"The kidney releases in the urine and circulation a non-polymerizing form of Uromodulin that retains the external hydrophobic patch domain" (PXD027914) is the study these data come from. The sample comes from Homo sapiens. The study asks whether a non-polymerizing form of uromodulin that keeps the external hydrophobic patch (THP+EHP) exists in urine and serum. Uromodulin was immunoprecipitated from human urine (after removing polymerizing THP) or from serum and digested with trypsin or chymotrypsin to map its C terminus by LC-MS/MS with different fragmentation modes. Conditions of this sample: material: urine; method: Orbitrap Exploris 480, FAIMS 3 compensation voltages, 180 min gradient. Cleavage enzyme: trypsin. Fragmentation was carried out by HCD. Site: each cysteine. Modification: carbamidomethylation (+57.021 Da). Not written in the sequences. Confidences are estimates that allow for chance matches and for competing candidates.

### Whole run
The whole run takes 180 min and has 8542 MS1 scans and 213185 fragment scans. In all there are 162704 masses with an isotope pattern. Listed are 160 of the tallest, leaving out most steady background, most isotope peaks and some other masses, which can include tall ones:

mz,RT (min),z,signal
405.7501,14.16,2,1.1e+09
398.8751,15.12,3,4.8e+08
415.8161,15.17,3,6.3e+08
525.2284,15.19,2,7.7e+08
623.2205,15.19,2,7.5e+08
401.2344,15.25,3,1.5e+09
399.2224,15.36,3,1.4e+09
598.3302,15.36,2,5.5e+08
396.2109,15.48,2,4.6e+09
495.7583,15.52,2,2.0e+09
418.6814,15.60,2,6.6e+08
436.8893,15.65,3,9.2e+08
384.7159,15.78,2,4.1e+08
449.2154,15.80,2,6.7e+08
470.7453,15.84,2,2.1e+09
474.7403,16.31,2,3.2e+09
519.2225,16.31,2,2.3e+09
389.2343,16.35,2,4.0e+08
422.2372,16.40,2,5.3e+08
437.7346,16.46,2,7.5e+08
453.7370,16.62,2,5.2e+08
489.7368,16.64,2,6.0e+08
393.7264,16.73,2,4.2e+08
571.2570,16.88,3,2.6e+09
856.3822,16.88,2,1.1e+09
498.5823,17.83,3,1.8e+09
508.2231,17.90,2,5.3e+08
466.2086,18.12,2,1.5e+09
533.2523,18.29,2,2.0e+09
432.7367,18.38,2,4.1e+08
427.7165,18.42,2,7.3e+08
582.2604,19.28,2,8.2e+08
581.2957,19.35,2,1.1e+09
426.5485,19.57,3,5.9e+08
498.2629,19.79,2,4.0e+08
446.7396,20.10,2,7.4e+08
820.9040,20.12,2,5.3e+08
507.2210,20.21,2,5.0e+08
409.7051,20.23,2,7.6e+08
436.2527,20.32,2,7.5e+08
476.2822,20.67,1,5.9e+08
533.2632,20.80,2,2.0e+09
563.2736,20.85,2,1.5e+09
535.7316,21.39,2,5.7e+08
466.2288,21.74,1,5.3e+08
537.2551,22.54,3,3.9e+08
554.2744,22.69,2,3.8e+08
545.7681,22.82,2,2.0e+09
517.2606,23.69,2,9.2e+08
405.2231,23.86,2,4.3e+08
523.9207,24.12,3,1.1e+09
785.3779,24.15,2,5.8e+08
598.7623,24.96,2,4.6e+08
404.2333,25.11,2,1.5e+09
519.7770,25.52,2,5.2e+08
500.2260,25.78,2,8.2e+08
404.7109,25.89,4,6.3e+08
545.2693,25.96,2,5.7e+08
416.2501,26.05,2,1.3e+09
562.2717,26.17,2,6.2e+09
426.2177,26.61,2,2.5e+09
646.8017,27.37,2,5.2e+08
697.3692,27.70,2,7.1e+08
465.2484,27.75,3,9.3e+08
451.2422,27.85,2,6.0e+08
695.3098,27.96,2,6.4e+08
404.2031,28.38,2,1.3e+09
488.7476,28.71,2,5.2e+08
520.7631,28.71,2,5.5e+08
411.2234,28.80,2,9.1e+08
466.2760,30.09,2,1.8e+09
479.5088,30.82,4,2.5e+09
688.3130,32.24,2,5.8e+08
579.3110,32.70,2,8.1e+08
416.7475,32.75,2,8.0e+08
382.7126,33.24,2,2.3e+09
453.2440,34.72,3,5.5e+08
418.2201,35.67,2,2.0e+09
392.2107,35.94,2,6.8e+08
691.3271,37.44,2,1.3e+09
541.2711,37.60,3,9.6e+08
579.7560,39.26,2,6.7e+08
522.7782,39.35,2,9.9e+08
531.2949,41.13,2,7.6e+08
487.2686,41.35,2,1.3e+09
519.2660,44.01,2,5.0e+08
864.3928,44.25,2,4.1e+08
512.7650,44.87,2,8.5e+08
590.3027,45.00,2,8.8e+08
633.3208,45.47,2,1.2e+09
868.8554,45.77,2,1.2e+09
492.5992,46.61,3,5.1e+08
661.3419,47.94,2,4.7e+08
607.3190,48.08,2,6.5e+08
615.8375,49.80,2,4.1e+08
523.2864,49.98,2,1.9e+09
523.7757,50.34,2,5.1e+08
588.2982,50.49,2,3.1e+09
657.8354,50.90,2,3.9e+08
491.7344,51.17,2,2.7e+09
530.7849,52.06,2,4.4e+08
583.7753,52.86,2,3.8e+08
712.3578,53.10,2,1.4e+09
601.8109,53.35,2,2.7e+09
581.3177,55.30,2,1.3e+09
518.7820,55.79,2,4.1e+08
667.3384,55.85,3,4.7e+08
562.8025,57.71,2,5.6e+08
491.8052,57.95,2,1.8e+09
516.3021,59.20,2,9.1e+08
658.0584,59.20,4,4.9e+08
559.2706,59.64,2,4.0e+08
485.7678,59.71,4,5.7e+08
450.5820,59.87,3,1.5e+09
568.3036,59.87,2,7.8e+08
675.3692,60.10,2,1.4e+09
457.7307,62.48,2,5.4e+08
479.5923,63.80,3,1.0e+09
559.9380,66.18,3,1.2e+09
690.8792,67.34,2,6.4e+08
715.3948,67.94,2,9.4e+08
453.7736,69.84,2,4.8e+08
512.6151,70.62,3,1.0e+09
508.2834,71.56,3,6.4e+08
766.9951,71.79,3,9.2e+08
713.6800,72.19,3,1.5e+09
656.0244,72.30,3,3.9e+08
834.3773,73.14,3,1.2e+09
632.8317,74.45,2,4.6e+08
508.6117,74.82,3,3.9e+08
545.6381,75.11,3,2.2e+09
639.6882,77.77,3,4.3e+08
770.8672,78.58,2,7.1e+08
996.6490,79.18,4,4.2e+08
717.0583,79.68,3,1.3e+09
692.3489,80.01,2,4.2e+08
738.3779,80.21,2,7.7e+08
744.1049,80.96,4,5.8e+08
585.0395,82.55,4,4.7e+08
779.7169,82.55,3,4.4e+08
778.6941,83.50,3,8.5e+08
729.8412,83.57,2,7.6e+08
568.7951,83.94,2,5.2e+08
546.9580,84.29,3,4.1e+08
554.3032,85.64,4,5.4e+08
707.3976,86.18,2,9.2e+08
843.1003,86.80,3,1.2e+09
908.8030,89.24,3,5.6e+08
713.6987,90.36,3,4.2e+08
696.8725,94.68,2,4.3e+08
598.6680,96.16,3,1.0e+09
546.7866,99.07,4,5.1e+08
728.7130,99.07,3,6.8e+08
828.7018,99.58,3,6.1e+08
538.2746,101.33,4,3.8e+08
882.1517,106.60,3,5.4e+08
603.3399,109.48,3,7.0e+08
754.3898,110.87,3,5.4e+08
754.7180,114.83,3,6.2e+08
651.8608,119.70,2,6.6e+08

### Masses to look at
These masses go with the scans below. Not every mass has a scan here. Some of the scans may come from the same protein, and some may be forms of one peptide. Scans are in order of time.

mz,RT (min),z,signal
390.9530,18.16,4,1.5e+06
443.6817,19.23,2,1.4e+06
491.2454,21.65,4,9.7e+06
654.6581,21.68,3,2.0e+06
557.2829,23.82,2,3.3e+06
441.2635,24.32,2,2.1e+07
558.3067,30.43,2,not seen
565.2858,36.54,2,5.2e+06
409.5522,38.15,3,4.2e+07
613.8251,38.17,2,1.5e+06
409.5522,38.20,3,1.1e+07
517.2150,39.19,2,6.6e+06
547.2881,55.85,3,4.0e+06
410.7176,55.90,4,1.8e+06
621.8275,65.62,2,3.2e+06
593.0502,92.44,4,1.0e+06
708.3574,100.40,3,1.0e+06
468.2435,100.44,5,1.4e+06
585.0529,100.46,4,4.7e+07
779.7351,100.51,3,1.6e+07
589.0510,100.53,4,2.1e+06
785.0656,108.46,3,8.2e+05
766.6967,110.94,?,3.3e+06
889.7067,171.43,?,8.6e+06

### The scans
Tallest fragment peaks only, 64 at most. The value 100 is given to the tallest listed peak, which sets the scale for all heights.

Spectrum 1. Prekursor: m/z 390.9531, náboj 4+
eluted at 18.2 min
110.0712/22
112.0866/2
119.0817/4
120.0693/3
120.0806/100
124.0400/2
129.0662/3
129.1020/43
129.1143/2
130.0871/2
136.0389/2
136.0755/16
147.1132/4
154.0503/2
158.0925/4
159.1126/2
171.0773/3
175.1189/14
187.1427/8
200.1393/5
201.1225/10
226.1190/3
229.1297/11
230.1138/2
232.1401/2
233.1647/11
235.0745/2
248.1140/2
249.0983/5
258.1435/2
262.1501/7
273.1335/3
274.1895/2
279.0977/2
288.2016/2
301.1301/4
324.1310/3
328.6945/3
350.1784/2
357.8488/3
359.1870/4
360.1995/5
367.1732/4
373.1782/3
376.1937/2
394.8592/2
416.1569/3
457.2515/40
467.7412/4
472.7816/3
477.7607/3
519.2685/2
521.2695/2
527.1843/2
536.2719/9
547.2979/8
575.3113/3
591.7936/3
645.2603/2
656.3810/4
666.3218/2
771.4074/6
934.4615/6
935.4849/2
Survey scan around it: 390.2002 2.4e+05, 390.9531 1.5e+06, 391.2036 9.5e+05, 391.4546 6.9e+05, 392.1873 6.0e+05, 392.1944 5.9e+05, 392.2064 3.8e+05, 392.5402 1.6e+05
Labelled peaks:
ion	m/z
immonium H	110.0712
immonium R-NH3	112.0866
immonium F	120.0806
immonium R	129.1143
immonium Y	136.0755
y1-NH3	158.0925
y1	175.1189
int. AK	200.1393
int. PQ	226.1190
y4++	229.1297
int. TQ	230.1138
y2	232.1401
a2	233.1647
int. HY-CO	273.1335
int. YD	279.0977
int. HY	301.1301
y6++	328.6945
y9+++	357.8488
y3	360.1995
int. TQH	367.1732
int. HYD	416.1569
y4	457.2515
y8++	467.7412
y9++	536.2719
y10-NH3++	591.7936
y6	656.3810
y7	771.4074
y8	934.4615
Possible sequences:
- FLTQHYDAKPQGR (firm)
Source protein: Angiogenin (ANG, P03950)

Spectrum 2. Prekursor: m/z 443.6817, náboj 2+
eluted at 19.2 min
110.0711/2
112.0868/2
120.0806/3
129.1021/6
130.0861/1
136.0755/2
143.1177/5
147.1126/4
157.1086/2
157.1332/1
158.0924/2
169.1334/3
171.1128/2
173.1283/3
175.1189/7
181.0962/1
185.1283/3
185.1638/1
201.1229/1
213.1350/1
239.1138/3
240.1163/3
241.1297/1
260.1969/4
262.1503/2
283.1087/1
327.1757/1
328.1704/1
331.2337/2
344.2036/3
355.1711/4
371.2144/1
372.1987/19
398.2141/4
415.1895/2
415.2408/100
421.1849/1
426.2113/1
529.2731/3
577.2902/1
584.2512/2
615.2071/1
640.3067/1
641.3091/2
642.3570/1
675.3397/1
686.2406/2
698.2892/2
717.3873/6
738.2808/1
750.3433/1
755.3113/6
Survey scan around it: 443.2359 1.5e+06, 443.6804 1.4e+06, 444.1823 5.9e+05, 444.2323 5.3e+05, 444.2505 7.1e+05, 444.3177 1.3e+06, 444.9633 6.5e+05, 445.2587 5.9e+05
Labelled peaks:
ion	m/z
immonium R-NH3	112.0868
immonium Y	136.0755
y1-H2O	157.1086
y1-NH3	158.0924
y1	175.1189
y3	421.1849
y4	584.2512
y5	698.2892
y6-NH3	738.2808
y6	755.3113
Possible sequences:
- MGNYMDR (good)
Source protein: Peptidoglycan recognition protein 1 (PGLYRP1, O75594)

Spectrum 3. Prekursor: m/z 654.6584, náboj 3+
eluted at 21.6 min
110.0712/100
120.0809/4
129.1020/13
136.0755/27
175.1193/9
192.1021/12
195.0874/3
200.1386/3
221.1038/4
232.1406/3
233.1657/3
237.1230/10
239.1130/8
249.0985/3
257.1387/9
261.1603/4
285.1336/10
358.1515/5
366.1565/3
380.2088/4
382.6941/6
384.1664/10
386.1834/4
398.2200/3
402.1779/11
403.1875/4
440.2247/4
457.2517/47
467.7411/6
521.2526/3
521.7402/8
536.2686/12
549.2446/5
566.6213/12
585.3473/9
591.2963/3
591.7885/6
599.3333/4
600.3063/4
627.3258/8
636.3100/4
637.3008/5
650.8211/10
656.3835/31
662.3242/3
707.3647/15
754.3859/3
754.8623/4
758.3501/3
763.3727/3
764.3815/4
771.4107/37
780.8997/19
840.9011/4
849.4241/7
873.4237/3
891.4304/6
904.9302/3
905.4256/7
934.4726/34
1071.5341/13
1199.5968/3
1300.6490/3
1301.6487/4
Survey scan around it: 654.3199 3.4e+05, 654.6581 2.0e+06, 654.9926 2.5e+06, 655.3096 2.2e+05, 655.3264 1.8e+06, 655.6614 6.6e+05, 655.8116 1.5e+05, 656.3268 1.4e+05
Compared with scan 1, the neutral mass is about 401.17 Da heavier. Shared peaks include scan 1's y1, y2, y4, y6, y7, y8, y8++ and y9++.
Labelled peaks:
ion	m/z
immonium H	110.0712
immonium F	120.0809
immonium Y	136.0755
y1	175.1193
int. AK	200.1386
int. TH-H2O	221.1038
y2	232.1406
int. FL-CO	233.1657
a2	237.1230
int. TH	239.1130
int. HF-CO	257.1387
int. FL	261.1603
int. HF	285.1336
b3-H2O	384.1664
int. THF	386.1834
int. HFL	398.2200
b3	402.1779
y4-NH3	440.2247
y4	457.2517
y8++	467.7411
a4	521.2526
y9++	536.2686
b4	549.2446
y14+++	566.6213
y5	585.3473
y10-H2O++	591.2963
y10-NH3++	591.7885
y10++	600.3063
y11++	650.8211
y6	656.3835
b5	662.3242
y12++	707.3647
y7-NH3	754.3859
b6	763.3727
y7	771.4107
y13++	780.8997
y14++	849.4241
b7-H2O	873.4237
b7	891.4304
y8	934.4726
y9	1071.5341
y10	1199.5968
y11	1300.6490
y11 isotope	1301.6487
Possible sequences:
- YTHFLTQHYDAKPQGR (firm)
Source protein: Angiogenin (ANG, P03950)

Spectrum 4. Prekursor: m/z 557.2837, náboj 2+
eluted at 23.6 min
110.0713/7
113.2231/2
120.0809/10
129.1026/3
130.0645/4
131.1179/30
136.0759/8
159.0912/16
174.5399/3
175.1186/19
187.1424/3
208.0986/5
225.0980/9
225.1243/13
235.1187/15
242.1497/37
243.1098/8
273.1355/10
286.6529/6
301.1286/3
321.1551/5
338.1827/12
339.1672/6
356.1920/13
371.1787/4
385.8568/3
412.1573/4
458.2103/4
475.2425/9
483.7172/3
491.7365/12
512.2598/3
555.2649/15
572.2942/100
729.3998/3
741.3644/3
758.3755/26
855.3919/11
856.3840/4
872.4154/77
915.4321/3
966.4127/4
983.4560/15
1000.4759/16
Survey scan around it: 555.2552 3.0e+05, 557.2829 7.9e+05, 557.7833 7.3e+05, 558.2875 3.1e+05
Labelled peaks:
ion	m/z
immonium H	110.0713
immonium Y	136.0759
immonium W	159.0912
y1	175.1186
b2-NH3	225.1243
int. PH	235.1187
b2	242.1497
int. QN	243.1098
int. NW-CO	273.1355
y4++	286.6529
int. NW	301.1286
y2-NH3	321.1551
y2	338.1827
b3-NH3	339.1672
b3	356.1920
y5-NH3++	371.1787
y3-NH3	458.2103
y3	475.2425
y4-NH3	555.2649
y4	572.2942
y5	758.3755
y6-NH3	855.3919
y6	872.4154
y7-NH3	983.4560
y7	1000.4759
Possible sequences:
- IQNWPHYR (firm)
Source protein: Peptidoglycan recognition protein 1 (PGLYRP1, O75594)

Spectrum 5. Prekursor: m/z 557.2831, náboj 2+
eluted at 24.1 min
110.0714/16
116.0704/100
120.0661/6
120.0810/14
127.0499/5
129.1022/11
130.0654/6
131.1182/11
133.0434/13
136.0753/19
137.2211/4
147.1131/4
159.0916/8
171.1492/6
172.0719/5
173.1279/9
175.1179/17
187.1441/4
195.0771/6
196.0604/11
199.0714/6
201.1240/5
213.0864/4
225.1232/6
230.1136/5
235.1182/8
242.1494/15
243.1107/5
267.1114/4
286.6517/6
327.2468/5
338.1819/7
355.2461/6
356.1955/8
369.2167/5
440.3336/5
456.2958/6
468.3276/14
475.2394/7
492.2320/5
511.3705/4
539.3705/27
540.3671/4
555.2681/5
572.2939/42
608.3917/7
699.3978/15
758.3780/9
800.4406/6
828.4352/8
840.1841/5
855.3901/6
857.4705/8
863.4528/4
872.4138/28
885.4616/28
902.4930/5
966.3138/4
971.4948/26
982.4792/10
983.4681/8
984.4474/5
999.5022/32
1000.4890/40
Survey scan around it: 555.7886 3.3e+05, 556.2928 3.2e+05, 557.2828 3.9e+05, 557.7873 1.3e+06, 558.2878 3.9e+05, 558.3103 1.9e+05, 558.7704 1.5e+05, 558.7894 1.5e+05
The same precursor as scan 4. Recurring here: that scan's y1, y2, y3, y4, y4++, y5, y6 and y7.
Labelled peaks:
ion	m/z
immonium H	110.0714
immonium Y	136.0753
immonium W	159.0916
y1	175.1179
b2-NH3	225.1232
b2	242.1494
y4++	286.6517
y2	338.1819
b3	356.1955
y3	475.2394
y7-NH3++	492.2320
y4-NH3	555.2681
y4	572.2939
y5	758.3780
y6-NH3	855.3901
y6	872.4138
y7	1000.4890
Possible sequences:
- IQNWPHYR (firm)
Source protein: Peptidoglycan recognition protein 1 (PGLYRP1, O75594)

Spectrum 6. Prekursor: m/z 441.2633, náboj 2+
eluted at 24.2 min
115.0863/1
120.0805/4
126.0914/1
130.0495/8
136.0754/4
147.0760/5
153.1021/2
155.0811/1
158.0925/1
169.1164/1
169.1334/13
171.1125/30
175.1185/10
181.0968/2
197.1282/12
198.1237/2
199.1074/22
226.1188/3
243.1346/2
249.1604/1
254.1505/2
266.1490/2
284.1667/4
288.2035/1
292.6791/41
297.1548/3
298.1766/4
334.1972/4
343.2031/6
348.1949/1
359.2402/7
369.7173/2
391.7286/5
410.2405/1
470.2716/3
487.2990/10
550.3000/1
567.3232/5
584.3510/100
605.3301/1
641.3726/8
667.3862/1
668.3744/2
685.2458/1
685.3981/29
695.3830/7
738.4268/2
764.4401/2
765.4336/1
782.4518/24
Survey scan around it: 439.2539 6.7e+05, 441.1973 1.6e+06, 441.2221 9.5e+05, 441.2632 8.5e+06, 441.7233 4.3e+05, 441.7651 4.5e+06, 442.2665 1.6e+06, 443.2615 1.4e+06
Labelled peaks:
ion	m/z
y1-NH3	158.0925
a2	169.1334
int. PT-CO	171.1125
y1	175.1185
int. PT-H2O	181.0968
b2	197.1282
int. PQ-CO	198.1237
int. PT	199.1074
int. PQ	226.1188
y5-NH3++	284.1667
y2	288.2035
y5++	292.6791
int. PQA	297.1548
b3	298.1766
y6-H2O++	334.1972
y6++	343.2031
y3	359.2402
y7++	391.7286
int. PQAI	410.2405
y4-NH3	470.2716
y4	487.2990
y5-NH3	567.3232
y5	584.3510
y6-H2O	667.3862
y6-NH3	668.3744
y6	685.3981
y7-H2O	764.4401
y7	782.4518
Possible sequences:
- VPTPQAIR (firm)
Source protein: Peptidoglycan recognition protein 1 (PGLYRP1, O75594)

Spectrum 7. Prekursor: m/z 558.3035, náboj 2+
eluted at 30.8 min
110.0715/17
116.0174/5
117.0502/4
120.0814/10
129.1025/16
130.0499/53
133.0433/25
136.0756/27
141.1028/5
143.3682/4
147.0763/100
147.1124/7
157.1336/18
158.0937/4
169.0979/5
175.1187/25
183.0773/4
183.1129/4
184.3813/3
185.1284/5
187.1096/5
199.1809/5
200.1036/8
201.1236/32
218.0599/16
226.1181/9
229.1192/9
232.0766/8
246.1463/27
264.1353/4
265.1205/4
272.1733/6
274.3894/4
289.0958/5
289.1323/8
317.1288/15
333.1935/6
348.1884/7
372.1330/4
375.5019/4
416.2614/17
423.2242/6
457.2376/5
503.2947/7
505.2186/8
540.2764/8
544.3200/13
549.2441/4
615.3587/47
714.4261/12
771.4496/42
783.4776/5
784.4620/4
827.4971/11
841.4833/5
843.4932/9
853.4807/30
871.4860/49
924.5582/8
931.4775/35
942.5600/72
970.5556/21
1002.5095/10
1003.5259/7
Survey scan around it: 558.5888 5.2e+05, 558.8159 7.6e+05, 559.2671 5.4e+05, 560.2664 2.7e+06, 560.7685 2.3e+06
Labelled peaks:
ion	m/z
immonium C(cam)	133.0433
a2	157.1336
y1-NH3	158.0937
y1	175.1187
b2	185.1284
int. ACG	289.0958
int. CGV	317.1288
y4	416.2614
y5	544.3200
y6	615.3587
y7	714.4261
y8	771.4496
y9	931.4775
y10	1002.5095
Possible sequences:
- LACGVAQGALR (firm)
Source protein: Peptidoglycan recognition protein 1 (PGLYRP1, O75594)

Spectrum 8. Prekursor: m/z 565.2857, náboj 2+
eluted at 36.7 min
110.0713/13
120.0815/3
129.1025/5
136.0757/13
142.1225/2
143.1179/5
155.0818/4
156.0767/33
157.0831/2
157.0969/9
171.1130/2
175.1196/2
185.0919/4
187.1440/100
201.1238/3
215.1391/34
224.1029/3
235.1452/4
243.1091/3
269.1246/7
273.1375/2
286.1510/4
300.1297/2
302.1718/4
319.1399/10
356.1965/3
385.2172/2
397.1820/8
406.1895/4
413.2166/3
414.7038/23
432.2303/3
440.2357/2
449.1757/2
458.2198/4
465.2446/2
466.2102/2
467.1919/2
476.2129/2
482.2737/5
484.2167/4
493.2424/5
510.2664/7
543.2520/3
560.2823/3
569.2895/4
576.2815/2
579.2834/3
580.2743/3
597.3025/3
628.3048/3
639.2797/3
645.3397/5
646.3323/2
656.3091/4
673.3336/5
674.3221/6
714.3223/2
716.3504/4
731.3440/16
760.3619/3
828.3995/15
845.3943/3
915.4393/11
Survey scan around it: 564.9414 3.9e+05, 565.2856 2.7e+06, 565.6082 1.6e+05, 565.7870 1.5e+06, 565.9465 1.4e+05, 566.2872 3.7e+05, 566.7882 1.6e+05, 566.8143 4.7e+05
Labelled peaks:
ion	m/z
immonium H	110.0713
immonium Y	136.0757
int. PG	155.0818
y1	156.0767
int. SP-CO	157.0969
int. SP	185.0919
a2	187.1440
int. LS	201.1238
b2	215.1391
int. NQ	243.1091
int. PGN	269.1246
int. GNQ	300.1297
b3	302.1718
y2	319.1399
int. PGNQ	397.1820
y7-NH3++	406.1895
int. GNQL	413.2166
y7++	414.7038
y8++	458.2198
int. PGNQL	510.2664
y4-NH3	543.2520
y4	560.2823
int. PGNQLY	673.3336
y5	674.3221
y6-NH3	714.3223
y6	731.3440
y7	828.3995
y8	915.4393
Possible sequences:
- TLSPGNQLYH (firm)
Source protein: Peptidoglycan recognition protein 1 (PGLYRP1, O75594)

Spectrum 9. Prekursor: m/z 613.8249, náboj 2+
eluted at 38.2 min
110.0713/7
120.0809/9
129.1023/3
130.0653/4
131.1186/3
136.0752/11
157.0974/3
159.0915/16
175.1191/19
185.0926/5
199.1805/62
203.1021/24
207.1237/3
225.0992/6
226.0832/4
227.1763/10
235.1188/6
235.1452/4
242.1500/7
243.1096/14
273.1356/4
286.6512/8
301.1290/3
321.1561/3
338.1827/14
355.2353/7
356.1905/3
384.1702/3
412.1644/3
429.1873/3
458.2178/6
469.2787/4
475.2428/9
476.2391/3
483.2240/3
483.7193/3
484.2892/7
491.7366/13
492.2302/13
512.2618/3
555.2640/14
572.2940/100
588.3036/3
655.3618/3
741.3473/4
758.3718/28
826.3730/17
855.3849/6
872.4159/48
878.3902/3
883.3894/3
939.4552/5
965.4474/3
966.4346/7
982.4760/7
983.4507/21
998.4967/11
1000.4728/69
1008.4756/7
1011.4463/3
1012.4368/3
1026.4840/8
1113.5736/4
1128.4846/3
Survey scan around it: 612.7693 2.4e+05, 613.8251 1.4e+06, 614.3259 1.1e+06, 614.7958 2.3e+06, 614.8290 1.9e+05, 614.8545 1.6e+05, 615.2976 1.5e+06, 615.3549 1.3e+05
Against scan 4, this peptide measures about 113.08 Da heavier. The peaks in common include scan 4's y1, y2, y3, y4, y4++, y5, y6 and y7. Moved by the same mass: scan 4's b2 to 355.2353 (b3 here), b3 to 469.2787 (b4 here).
Labelled peaks:
ion	m/z
immonium H	110.0713
immonium Y	136.0752
immonium W	159.0915
y1	175.1191
a2	199.1805
int. PH-CO	207.1237
b2	227.1763
int. PH	235.1188
int. IQ	242.1500
int. QN	243.1096
int. NW-CO	273.1356
y4++	286.6512
int. NW	301.1290
y2-NH3	321.1561
y2	338.1827
b3	355.2353
int. IQN	356.1905
int. QNW	429.1873
y3-NH3	458.2178
b4	469.2787
y3	475.2428
y7-NH3++	492.2302
y4-NH3	555.2640
y4	572.2940
b5	655.3618
y5-NH3	741.3473
y5	758.3718
y6-NH3	855.3849
y6	872.4159
y7-NH3	983.4507
y7	1000.4728
y8	1113.5736
Possible sequences:
- LIQNWPHYR (firm)
Source protein: Peptidoglycan recognition protein 1 (PGLYRP1, O75594)

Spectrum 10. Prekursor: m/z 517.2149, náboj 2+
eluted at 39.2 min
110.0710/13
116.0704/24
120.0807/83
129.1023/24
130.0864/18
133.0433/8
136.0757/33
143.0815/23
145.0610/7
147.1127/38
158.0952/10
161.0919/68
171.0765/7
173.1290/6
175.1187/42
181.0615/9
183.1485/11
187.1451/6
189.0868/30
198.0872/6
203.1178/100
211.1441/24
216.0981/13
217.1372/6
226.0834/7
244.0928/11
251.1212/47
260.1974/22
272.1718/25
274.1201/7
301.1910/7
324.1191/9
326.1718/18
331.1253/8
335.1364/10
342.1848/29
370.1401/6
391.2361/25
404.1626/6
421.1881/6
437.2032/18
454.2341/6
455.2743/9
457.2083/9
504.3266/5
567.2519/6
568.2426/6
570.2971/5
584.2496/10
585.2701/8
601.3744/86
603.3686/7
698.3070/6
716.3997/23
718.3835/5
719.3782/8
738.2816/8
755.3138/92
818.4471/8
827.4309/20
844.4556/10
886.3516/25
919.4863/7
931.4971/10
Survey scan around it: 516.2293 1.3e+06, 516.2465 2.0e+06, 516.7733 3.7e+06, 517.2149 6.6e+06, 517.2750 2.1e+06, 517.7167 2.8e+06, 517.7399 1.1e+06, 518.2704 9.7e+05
Against scan 2, this peptide measures about 147.07 Da heavier. Recurring here: scan 2's y1, y3, y4 and y6.
Labelled peaks:
ion	m/z
immonium F	120.0807
immonium Y	136.0757
y1	175.1187
a2	251.1212
int. GNY	335.1364
y3-NH3	404.1626
y3	421.1881
y4	584.2496
y6-NH3	738.2816
y6	755.3138
y7	886.3516
Possible sequences:
- FMGNYMDR (firm)
Source protein: Peptidoglycan recognition protein 1 (PGLYRP1, O75594)

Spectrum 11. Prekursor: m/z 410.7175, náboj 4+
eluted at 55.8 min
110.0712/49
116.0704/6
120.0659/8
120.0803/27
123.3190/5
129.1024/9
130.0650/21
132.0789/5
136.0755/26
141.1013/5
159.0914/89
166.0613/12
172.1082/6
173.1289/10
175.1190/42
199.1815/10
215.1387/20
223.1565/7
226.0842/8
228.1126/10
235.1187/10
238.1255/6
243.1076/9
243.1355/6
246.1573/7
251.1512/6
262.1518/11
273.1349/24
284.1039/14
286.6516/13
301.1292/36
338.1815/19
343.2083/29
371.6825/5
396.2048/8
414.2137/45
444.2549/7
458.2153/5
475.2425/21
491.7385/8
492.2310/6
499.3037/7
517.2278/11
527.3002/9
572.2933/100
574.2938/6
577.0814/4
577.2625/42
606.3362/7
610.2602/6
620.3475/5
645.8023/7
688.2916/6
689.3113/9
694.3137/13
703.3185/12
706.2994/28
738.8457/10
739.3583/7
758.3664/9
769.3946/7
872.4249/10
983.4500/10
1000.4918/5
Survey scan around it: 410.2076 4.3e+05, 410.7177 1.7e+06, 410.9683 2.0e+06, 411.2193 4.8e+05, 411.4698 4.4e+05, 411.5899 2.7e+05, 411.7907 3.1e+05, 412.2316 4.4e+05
Relative to scan 9, the neutral mass is about 413.21 Da heavier. Shared peaks include that scan's y1, y2, y3, y4, y4++, y5, y6 and y7.
Labelled peaks:
ion	m/z
immonium H	110.0712
immonium Y	136.0755
immonium W	159.0914
y1	175.1190
int. HL-CO	223.1565
int. PH	235.1187
y3++	238.1255
int. QN	243.1076
int. HL	251.1512
int. YH-CO	273.1349
y4++	286.6516
int. YH	301.1292
y2	338.1815
b3-H2O	396.2048
b3	414.2137
y3-NH3	458.2153
y3	475.2425
y7-NH3++	492.2310
a4	499.3037
b4	527.3002
y4	572.2933
y5	758.3664
y6	872.4249
y7-NH3	983.4500
y7	1000.4918
Possible sequences:
- LYHLIQNWPHYR (firm)
Source protein: Peptidoglycan recognition protein 1 (PGLYRP1, O75594)

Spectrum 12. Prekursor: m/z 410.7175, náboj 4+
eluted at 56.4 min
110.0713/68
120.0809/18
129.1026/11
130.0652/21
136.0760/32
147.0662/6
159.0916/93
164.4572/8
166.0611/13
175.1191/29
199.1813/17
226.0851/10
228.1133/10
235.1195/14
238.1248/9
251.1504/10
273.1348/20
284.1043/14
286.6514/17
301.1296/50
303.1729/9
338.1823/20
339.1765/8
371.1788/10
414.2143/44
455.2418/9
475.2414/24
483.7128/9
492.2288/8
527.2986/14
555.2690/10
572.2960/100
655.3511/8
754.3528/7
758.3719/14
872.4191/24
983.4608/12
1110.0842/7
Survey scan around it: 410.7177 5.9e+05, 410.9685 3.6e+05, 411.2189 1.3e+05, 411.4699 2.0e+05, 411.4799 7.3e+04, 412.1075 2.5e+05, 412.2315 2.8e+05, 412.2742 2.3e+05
Same precursor as scan 11. The peaks in common include scan 11's y1, y2, y3, y3++, y4, y4++, y5 and y6.
Labelled peaks:
ion	m/z
immonium H	110.0713
immonium Y	136.0760
immonium W	159.0916
y1	175.1191
int. PH	235.1195
y3++	238.1248
int. HL	251.1504
int. YH-CO	273.1348
y4++	286.6514
int. YH	301.1296
y2	338.1823
y5-NH3++	371.1788
b3	414.2143
y10+++	455.2418
y3	475.2414
y7-NH3++	492.2288
b4	527.2986
y4-NH3	555.2690
y4	572.2960
y5	758.3719
y6	872.4191
Possible sequences:
- LYHLIQNWPHYR (firm)
Source protein: Peptidoglycan recognition protein 1 (PGLYRP1, O75594)

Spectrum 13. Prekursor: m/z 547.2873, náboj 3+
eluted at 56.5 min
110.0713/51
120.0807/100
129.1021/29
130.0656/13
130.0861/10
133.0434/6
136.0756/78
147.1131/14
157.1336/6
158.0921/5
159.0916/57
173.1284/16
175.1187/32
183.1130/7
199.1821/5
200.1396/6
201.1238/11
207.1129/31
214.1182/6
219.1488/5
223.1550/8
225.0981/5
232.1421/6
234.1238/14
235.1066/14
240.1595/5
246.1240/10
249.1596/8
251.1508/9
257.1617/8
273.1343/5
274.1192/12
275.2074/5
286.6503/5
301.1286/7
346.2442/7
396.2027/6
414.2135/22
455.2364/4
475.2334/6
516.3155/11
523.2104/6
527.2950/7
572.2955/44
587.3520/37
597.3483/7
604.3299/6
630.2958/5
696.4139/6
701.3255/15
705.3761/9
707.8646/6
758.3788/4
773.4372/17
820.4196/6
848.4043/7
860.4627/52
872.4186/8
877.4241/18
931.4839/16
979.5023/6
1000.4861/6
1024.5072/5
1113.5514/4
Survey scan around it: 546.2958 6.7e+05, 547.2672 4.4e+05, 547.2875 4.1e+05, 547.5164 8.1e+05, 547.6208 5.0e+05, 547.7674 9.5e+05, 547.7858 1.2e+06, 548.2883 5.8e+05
The same neutral mass as scan 11, in a different charge state. Shared peaks include scan 11's b4, y1, y3, y4, y4++, y5, y6 and y7.
Labelled peaks:
ion	m/z
immonium H	110.0713
immonium Y	136.0756
y1-NH3	158.0921
immonium W	159.0916
y1	175.1187
a2	249.1596
y4++	286.6503
b3-H2O	396.2027
b3	414.2135
y10+++	455.2364
y3	475.2334
b4	527.2950
y4	572.2955
y5	758.3788
y6	872.4186
y7	1000.4861
y8	1113.5514
Possible sequences:
- LYHLIQNWPHYR (firm)
Source protein: Peptidoglycan recognition protein 1 (PGLYRP1, O75594)

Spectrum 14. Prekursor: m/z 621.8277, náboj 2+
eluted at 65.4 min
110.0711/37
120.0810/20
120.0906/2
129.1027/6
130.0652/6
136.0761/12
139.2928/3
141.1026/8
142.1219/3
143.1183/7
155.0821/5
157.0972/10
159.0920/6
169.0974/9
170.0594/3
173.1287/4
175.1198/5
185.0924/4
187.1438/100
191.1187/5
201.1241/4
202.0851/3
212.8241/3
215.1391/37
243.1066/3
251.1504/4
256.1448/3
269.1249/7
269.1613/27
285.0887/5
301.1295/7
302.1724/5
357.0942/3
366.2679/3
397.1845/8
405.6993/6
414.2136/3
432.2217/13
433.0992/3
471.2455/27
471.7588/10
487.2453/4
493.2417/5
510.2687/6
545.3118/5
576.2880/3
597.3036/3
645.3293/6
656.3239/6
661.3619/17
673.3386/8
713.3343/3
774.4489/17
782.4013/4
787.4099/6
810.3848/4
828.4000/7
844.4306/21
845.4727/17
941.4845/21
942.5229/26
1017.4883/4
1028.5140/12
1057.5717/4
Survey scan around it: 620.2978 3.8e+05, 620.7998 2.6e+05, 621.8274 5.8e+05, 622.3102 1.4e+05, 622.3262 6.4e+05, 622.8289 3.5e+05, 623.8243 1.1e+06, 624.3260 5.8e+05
Against scan 8, the neutral mass is about 113.08 Da heavier. Recurring here: that scan's b2 and b3. Shifted by that mass: that scan's y1 to 269.1613 (y2 here), y2 to 432.2217 (y3 here), y5 to 787.4099 (y6 here), y6 to 844.4306 (y7 here), y7 to 941.4845 (y8 here).
Labelled peaks:
ion	m/z
immonium H	110.0711
immonium Y	136.0761
int. PG	155.0821
int. SP-CO	157.0972
int. LS-CO	173.1287
int. SP	185.0924
a2	187.1438
int. LS	201.1241
b2	215.1391
int. NQ	243.1066
y2-H2O	251.1504
int. PGN	269.1249
y2	269.1613
int. YH	301.1295
b3	302.1724
int. PGNQ	397.1845
y3-H2O	414.2136
y3	432.2217
y8++	471.2455
int. PGNQL	510.2687
y4	545.3118
y6	787.4099
y7	844.4306
y8	941.4845
y9	1028.5140
Possible sequences:
- TLSPGNQLYHL (firm)
Source protein: Peptidoglycan recognition protein 1 (PGLYRP1, O75594)

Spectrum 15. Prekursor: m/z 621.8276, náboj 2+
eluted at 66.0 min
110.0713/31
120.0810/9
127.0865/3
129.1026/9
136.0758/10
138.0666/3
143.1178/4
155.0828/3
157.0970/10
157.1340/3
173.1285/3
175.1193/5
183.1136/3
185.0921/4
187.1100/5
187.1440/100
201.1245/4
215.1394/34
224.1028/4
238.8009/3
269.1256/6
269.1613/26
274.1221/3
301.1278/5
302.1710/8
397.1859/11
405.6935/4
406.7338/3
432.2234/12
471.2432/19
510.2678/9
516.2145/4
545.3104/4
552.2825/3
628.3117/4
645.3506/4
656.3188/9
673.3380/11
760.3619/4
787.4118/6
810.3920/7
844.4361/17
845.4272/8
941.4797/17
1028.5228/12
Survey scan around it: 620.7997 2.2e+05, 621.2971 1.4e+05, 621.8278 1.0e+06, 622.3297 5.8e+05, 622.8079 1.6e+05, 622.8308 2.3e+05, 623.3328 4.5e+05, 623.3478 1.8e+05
The same precursor as scan 14. The peaks in common include that scan's y2, y3, y4, y6, y7, y8, y8++ and y9.
Labelled peaks:
ion	m/z
immonium H	110.0713
int. PG-CO	127.0865
immonium Y	136.0758
int. PG	155.0828
int. SP-CO	157.0970
int. LS-CO	173.1285
int. LS-H2O	183.1136
int. SP	185.0921
a2	187.1440
int. LS	201.1245
b2	215.1394
int. PGN	269.1256
y2	269.1613
int. YH	301.1278
b3	302.1710
int. PGNQ	397.1859
y3	432.2234
y8++	471.2432
int. PGNQL	510.2678
y4	545.3104
b6-H2O	552.2825
y6	787.4118
y7	844.4361
y8	941.4797
y9	1028.5228
Possible sequences:
- TLSPGNQLYHL (firm)
Source protein: Peptidoglycan recognition protein 1 (PGLYRP1, O75594)

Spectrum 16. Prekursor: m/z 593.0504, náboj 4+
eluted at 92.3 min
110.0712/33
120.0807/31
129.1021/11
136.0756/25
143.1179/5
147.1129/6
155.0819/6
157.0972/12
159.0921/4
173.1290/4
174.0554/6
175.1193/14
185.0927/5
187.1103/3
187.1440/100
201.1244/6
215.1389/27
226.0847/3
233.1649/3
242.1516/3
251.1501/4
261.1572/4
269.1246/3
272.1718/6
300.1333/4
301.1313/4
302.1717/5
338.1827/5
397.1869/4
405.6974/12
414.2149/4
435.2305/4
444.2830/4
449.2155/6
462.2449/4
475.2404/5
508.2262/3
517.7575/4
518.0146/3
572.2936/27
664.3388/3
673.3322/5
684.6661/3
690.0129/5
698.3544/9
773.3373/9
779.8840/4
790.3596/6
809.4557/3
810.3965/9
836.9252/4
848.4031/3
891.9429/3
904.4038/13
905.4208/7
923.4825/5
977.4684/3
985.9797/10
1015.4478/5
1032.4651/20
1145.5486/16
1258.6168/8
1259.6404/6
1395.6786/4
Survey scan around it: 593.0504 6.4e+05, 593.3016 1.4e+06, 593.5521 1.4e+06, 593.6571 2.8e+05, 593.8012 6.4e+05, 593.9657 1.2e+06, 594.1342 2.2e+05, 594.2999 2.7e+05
Against scan 11, this peptide measures about 729.33 Da heavier. The peaks in common include scan 11's y1, y2, y3 and y4.
Labelled peaks:
ion	m/z
immonium H	110.0712
immonium Y	136.0756
int. PG	155.0819
int. SP-CO	157.0972
immonium W	159.0921
int. LS-CO	173.1290
y1	175.1193
int. SP	185.0927
a2	187.1440
int. LS	201.1244
b2	215.1389
int. QL	242.1516
int. HL	251.1501
int. PGN	269.1246
int. YH	301.1313
b3	302.1717
y2	338.1827
int. LYH	414.2149
y3	475.2404
y7-NH3++	508.2262
y16++++	517.7575
y4	572.2936
int. PGNQLY	673.3322
y16+++	690.0129
b7	698.3544
y5-NH3	773.3373
y11++	779.8840
y5	790.3596
y13-NH3++	891.9429
y6	904.4038
y15-NH3++	977.4684
y15++	985.9797
y7-NH3	1015.4478
y7	1032.4651
y8	1145.5486
y9	1258.6168
y10	1395.6786
Possible sequences:
- TLSPGNQLYHLIQNW[Dioxidation]PHYR (good)
Source protein: Peptidoglycan recognition protein 1 (PGLYRP1, O75594)

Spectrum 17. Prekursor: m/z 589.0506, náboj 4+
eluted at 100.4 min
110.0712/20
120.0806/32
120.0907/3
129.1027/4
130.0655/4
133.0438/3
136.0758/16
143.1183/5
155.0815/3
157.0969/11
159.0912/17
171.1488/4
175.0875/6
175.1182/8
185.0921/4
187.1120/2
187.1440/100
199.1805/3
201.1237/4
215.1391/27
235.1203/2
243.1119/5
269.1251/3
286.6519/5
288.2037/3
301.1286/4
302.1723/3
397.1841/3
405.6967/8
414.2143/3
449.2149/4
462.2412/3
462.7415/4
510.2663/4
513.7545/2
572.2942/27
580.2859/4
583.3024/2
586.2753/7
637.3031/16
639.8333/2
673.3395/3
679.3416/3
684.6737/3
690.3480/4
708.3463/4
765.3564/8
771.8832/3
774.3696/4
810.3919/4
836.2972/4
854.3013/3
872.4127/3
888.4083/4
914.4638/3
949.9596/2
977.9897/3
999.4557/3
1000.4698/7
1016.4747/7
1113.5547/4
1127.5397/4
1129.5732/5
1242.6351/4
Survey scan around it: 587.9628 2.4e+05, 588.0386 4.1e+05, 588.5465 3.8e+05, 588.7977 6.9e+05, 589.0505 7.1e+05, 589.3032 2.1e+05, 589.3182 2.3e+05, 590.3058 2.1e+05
Against scan 16, the neutral mass is about 16.00 Da lighter. Recurring here: scan 16's b2, b3, y1 and y4. Moved by the same mass: that scan's y5 to 774.3696, y6 to 888.4083, y7 to 1016.4747, y8 to 1129.5732, y9 to 1242.6351.
Labelled peaks:
ion	m/z
immonium H	110.0712
immonium Y	136.0758
int. PG	155.0815
int. SP-CO	157.0969
immonium W	159.0912
y1	175.1182
int. SP	185.0921
a2	187.1440
int. LS	201.1237
b2	215.1391
int. PH	235.1203
int. PGN	269.1251
y4++	286.6519
int. YH	301.1286
b3	302.1723
int. PGNQ	397.1841
int. LYH	414.2143
int. PGNQL	510.2663
y4	572.2942
y16+++	684.6737
y10++	690.3480
y11++	771.8832
y5	774.3696
y6	888.4083
y15++	977.9897
y7-NH3	999.4557
y7	1016.4747
y8	1129.5732
y9	1242.6351
Possible sequences:
- TLSPGNQLYHLIQNW[Oxidation]PHYR (good)
Source protein: Peptidoglycan recognition protein 1 (PGLYRP1, O75594)

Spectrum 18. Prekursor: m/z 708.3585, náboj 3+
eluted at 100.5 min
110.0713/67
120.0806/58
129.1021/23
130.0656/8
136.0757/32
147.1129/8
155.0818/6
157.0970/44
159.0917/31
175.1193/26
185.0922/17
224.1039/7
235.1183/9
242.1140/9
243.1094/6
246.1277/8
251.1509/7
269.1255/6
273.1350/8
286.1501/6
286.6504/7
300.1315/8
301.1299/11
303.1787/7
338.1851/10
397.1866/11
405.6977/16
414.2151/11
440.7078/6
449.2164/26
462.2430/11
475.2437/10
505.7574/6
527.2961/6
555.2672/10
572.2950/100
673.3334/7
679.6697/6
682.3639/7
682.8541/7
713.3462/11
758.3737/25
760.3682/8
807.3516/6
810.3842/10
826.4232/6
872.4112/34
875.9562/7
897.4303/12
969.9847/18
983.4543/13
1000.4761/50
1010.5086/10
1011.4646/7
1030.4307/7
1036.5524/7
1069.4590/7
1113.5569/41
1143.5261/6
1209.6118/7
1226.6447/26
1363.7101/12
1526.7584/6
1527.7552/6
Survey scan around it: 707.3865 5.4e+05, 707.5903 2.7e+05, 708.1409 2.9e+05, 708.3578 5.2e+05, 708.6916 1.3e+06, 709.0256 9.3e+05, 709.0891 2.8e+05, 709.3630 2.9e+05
Against scan 11, the neutral mass is about 483.21 Da heavier. The peaks in common include scan 11's y1, y2, y3, y4, y4++, y5, y6 and y7. Moved by the same mass: scan 11's b3 to 897.4303 (b8 here), b4 to 1010.5086 (b9 here).
Labelled peaks:
ion	m/z
immonium H	110.0713
immonium Y	136.0757
int. PG	155.0818
a2	157.0970
immonium W	159.0917
y1	175.1193
b2	185.0922
b3-H2O	224.1039
int. PH	235.1183
b3	242.1140
int. NQ	243.1094
int. HL	251.1509
int. PGN	269.1255
int. YH-CO	273.1350
y4++	286.6504
int. GNQ	300.1315
int. YH	301.1299
y2	338.1851
int. PGNQ	397.1866
int. LYH	414.2151
b8-NH3++	440.7078
b8++	449.2164
y3	475.2437
b9++	505.7574
int. LYHL	527.2961
y4-NH3	555.2672
y4	572.2950
int. PGNQLY	673.3334
y10++	682.3639
y5	758.3737
b7	760.3682
y6	872.4112
y13-NH3++	875.9562
b8	897.4303
y15++	969.9847
y7-NH3	983.4543
y7	1000.4761
b9	1010.5086
y8	1113.5569
y9-NH3	1209.6118
y9	1226.6447
y10	1363.7101
y11	1526.7584
y11 isotope	1527.7552
Possible sequences:
- SPGNQLYHLIQNWPHYR (firm)
Source protein: Peptidoglycan recognition protein 1 (PGLYRP1, O75594)

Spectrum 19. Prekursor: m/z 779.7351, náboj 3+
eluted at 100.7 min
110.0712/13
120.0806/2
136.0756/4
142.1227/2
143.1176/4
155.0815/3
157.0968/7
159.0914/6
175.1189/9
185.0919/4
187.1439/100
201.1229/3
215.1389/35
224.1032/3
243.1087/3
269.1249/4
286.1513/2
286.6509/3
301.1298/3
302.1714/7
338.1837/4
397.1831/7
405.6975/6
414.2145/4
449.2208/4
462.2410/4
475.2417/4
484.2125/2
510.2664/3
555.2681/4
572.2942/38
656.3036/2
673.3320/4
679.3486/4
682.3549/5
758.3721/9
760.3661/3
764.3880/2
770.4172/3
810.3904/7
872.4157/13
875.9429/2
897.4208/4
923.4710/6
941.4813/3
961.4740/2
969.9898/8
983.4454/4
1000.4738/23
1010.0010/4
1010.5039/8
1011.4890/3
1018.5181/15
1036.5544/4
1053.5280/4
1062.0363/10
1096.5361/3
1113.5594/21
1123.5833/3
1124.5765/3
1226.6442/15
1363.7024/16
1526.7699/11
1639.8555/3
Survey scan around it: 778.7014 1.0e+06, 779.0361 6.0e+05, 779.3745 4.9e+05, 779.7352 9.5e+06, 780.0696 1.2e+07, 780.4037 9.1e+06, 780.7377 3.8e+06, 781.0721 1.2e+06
Compared with scan 17, this peptide measures about 15.99 Da lighter. Shared peaks include scan 17's b2, b3, y1, y4 and y4++. Shifted by that mass: that scan's y5 to 758.3721, y6 to 872.4157, y7 to 1000.4738, y8 to 1113.5594, y9 to 1226.6442.
Labelled peaks:
ion	m/z
immonium H	110.0712
immonium Y	136.0756
int. PG	155.0815
int. SP-CO	157.0968
immonium W	159.0914
y1	175.1189
int. SP	185.0919
a2	187.1439
int. LS	201.1229
b2	215.1389
int. NQ	243.1087
int. PGN	269.1249
y4++	286.6509
int. YH	301.1298
b3	302.1714
y2	338.1837
int. PGNQ	397.1831
int. LYH	414.2145
y3	475.2417
int. PGNQL	510.2664
y4-NH3	555.2681
y4	572.2942
int. PGNQLY	673.3320
y16+++	679.3486
y10++	682.3549
y5	758.3721
y6	872.4157
y13-NH3++	875.9429
b16-NH3++	923.4710
y14++	941.4813
y15-NH3++	961.4740
y15++	969.9898
y7-NH3	983.4454
y7	1000.4738
y16-NH3++	1010.0010
y16-NH3++ isotope	1010.5039
y16++	1018.5181
y17-NH3++	1053.5280
y17++	1062.0363
y8-NH3	1096.5361
y8	1113.5594
y9	1226.6442
y10	1363.7024
y11	1526.7699
y12	1639.8555
Possible sequences:
- TLSPGNQLYHLIQNWPHYR (firm)
Source protein: Peptidoglycan recognition protein 1 (PGLYRP1, O75594)

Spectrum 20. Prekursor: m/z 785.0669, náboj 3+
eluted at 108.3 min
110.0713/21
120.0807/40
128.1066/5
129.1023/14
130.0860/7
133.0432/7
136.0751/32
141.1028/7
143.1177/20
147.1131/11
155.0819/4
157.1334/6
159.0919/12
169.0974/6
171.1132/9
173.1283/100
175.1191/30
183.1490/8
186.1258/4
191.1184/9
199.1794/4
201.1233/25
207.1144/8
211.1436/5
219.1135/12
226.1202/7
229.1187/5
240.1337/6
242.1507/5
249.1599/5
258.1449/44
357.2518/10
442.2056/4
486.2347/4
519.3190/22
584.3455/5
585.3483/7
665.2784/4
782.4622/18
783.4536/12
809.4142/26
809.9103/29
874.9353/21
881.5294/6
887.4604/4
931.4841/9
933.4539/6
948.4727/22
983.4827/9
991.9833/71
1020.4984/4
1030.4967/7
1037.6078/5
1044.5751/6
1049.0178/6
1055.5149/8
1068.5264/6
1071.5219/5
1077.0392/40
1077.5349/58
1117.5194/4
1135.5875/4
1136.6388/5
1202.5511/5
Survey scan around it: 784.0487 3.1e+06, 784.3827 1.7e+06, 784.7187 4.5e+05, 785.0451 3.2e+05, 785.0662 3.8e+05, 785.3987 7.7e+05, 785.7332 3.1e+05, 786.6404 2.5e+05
Compared with scan 6, the neutral mass is about 1471.67 Da heavier. Shared peaks include that scan's y1, y5 and y7.
Labelled peaks:
ion	m/z
immonium F	120.0807
immonium Y	136.0751
int. IG-CO	143.1177
int. IG	171.1132
a2	173.1283
y1	175.1191
b2	201.1233
int. PQ	226.1202
b3-H2O	240.1337
b3	258.1449
y9++	519.3190
y5	584.3455
y7	782.4622
y14++	809.4142
y14++ isotope	809.9103
y15++	874.9353
y8	881.5294
y16++	948.4727
y17-NH3++	983.4827
y17++	991.9833
y9	1037.6078
y19-NH3++	1068.5264
y19++	1077.0392
y19++ isotope	1077.5349
Possible sequences:
- SIGISFMGNYMDRVPTPQAIR (firm)
Source protein: Peptidoglycan recognition protein 1 (PGLYRP1, O75594)

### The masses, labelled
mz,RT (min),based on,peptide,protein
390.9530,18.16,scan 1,FLTQHYDAKPQGR,ANG
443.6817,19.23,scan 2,MGNYMDR,PGLYRP1
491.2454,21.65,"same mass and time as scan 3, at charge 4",YTHFLTQHYDAKPQGR,ANG
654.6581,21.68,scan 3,YTHFLTQHYDAKPQGR,ANG
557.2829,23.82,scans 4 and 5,IQNWPHYR,PGLYRP1
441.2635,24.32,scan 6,VPTPQAIR,PGLYRP1
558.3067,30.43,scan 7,LACGVAQGALR,PGLYRP1
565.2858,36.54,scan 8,TLSPGNQLYH,PGLYRP1
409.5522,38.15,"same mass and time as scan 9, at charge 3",LIQNWPHYR,PGLYRP1
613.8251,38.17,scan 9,LIQNWPHYR,PGLYRP1
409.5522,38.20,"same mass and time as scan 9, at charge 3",LIQNWPHYR,PGLYRP1
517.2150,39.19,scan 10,FMGNYMDR,PGLYRP1
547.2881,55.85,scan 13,LYHLIQNWPHYR,PGLYRP1
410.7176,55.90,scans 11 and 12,LYHLIQNWPHYR,PGLYRP1
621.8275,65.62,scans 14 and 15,TLSPGNQLYHL,PGLYRP1
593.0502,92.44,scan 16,TLSPGNQLYHLIQNW[Dioxidation]PHYR,PGLYRP1
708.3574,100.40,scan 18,SPGNQLYHLIQNWPHYR,PGLYRP1
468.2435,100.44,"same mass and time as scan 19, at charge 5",TLSPGNQLYHLIQNWPHYR,PGLYRP1
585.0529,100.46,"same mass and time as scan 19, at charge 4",TLSPGNQLYHLIQNWPHYR,PGLYRP1
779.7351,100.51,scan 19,TLSPGNQLYHLIQNWPHYR,PGLYRP1
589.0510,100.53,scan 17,TLSPGNQLYHLIQNW[Oxidation]PHYR,PGLYRP1
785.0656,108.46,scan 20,SIGISFMGNYMDRVPTPQAIR,PGLYRP1
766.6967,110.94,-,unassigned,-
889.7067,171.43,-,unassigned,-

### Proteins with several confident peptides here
- Scans 1 and 3: 2 peptides of Angiogenin (ANG, P03950). These scans cover residues 30-45 of its 147 residues.
- Scans 2, 4, 5, 6, 7, 8, 9, 10, 11, 12, 13, 14, 15, 16, 17, 18, 19 and 20: 12 peptides of Peptidoglycan recognition protein 1 (PGLYRP1, O75594). These scans cover residues 126-146, 152-162 and 176-194 of its 196 residues.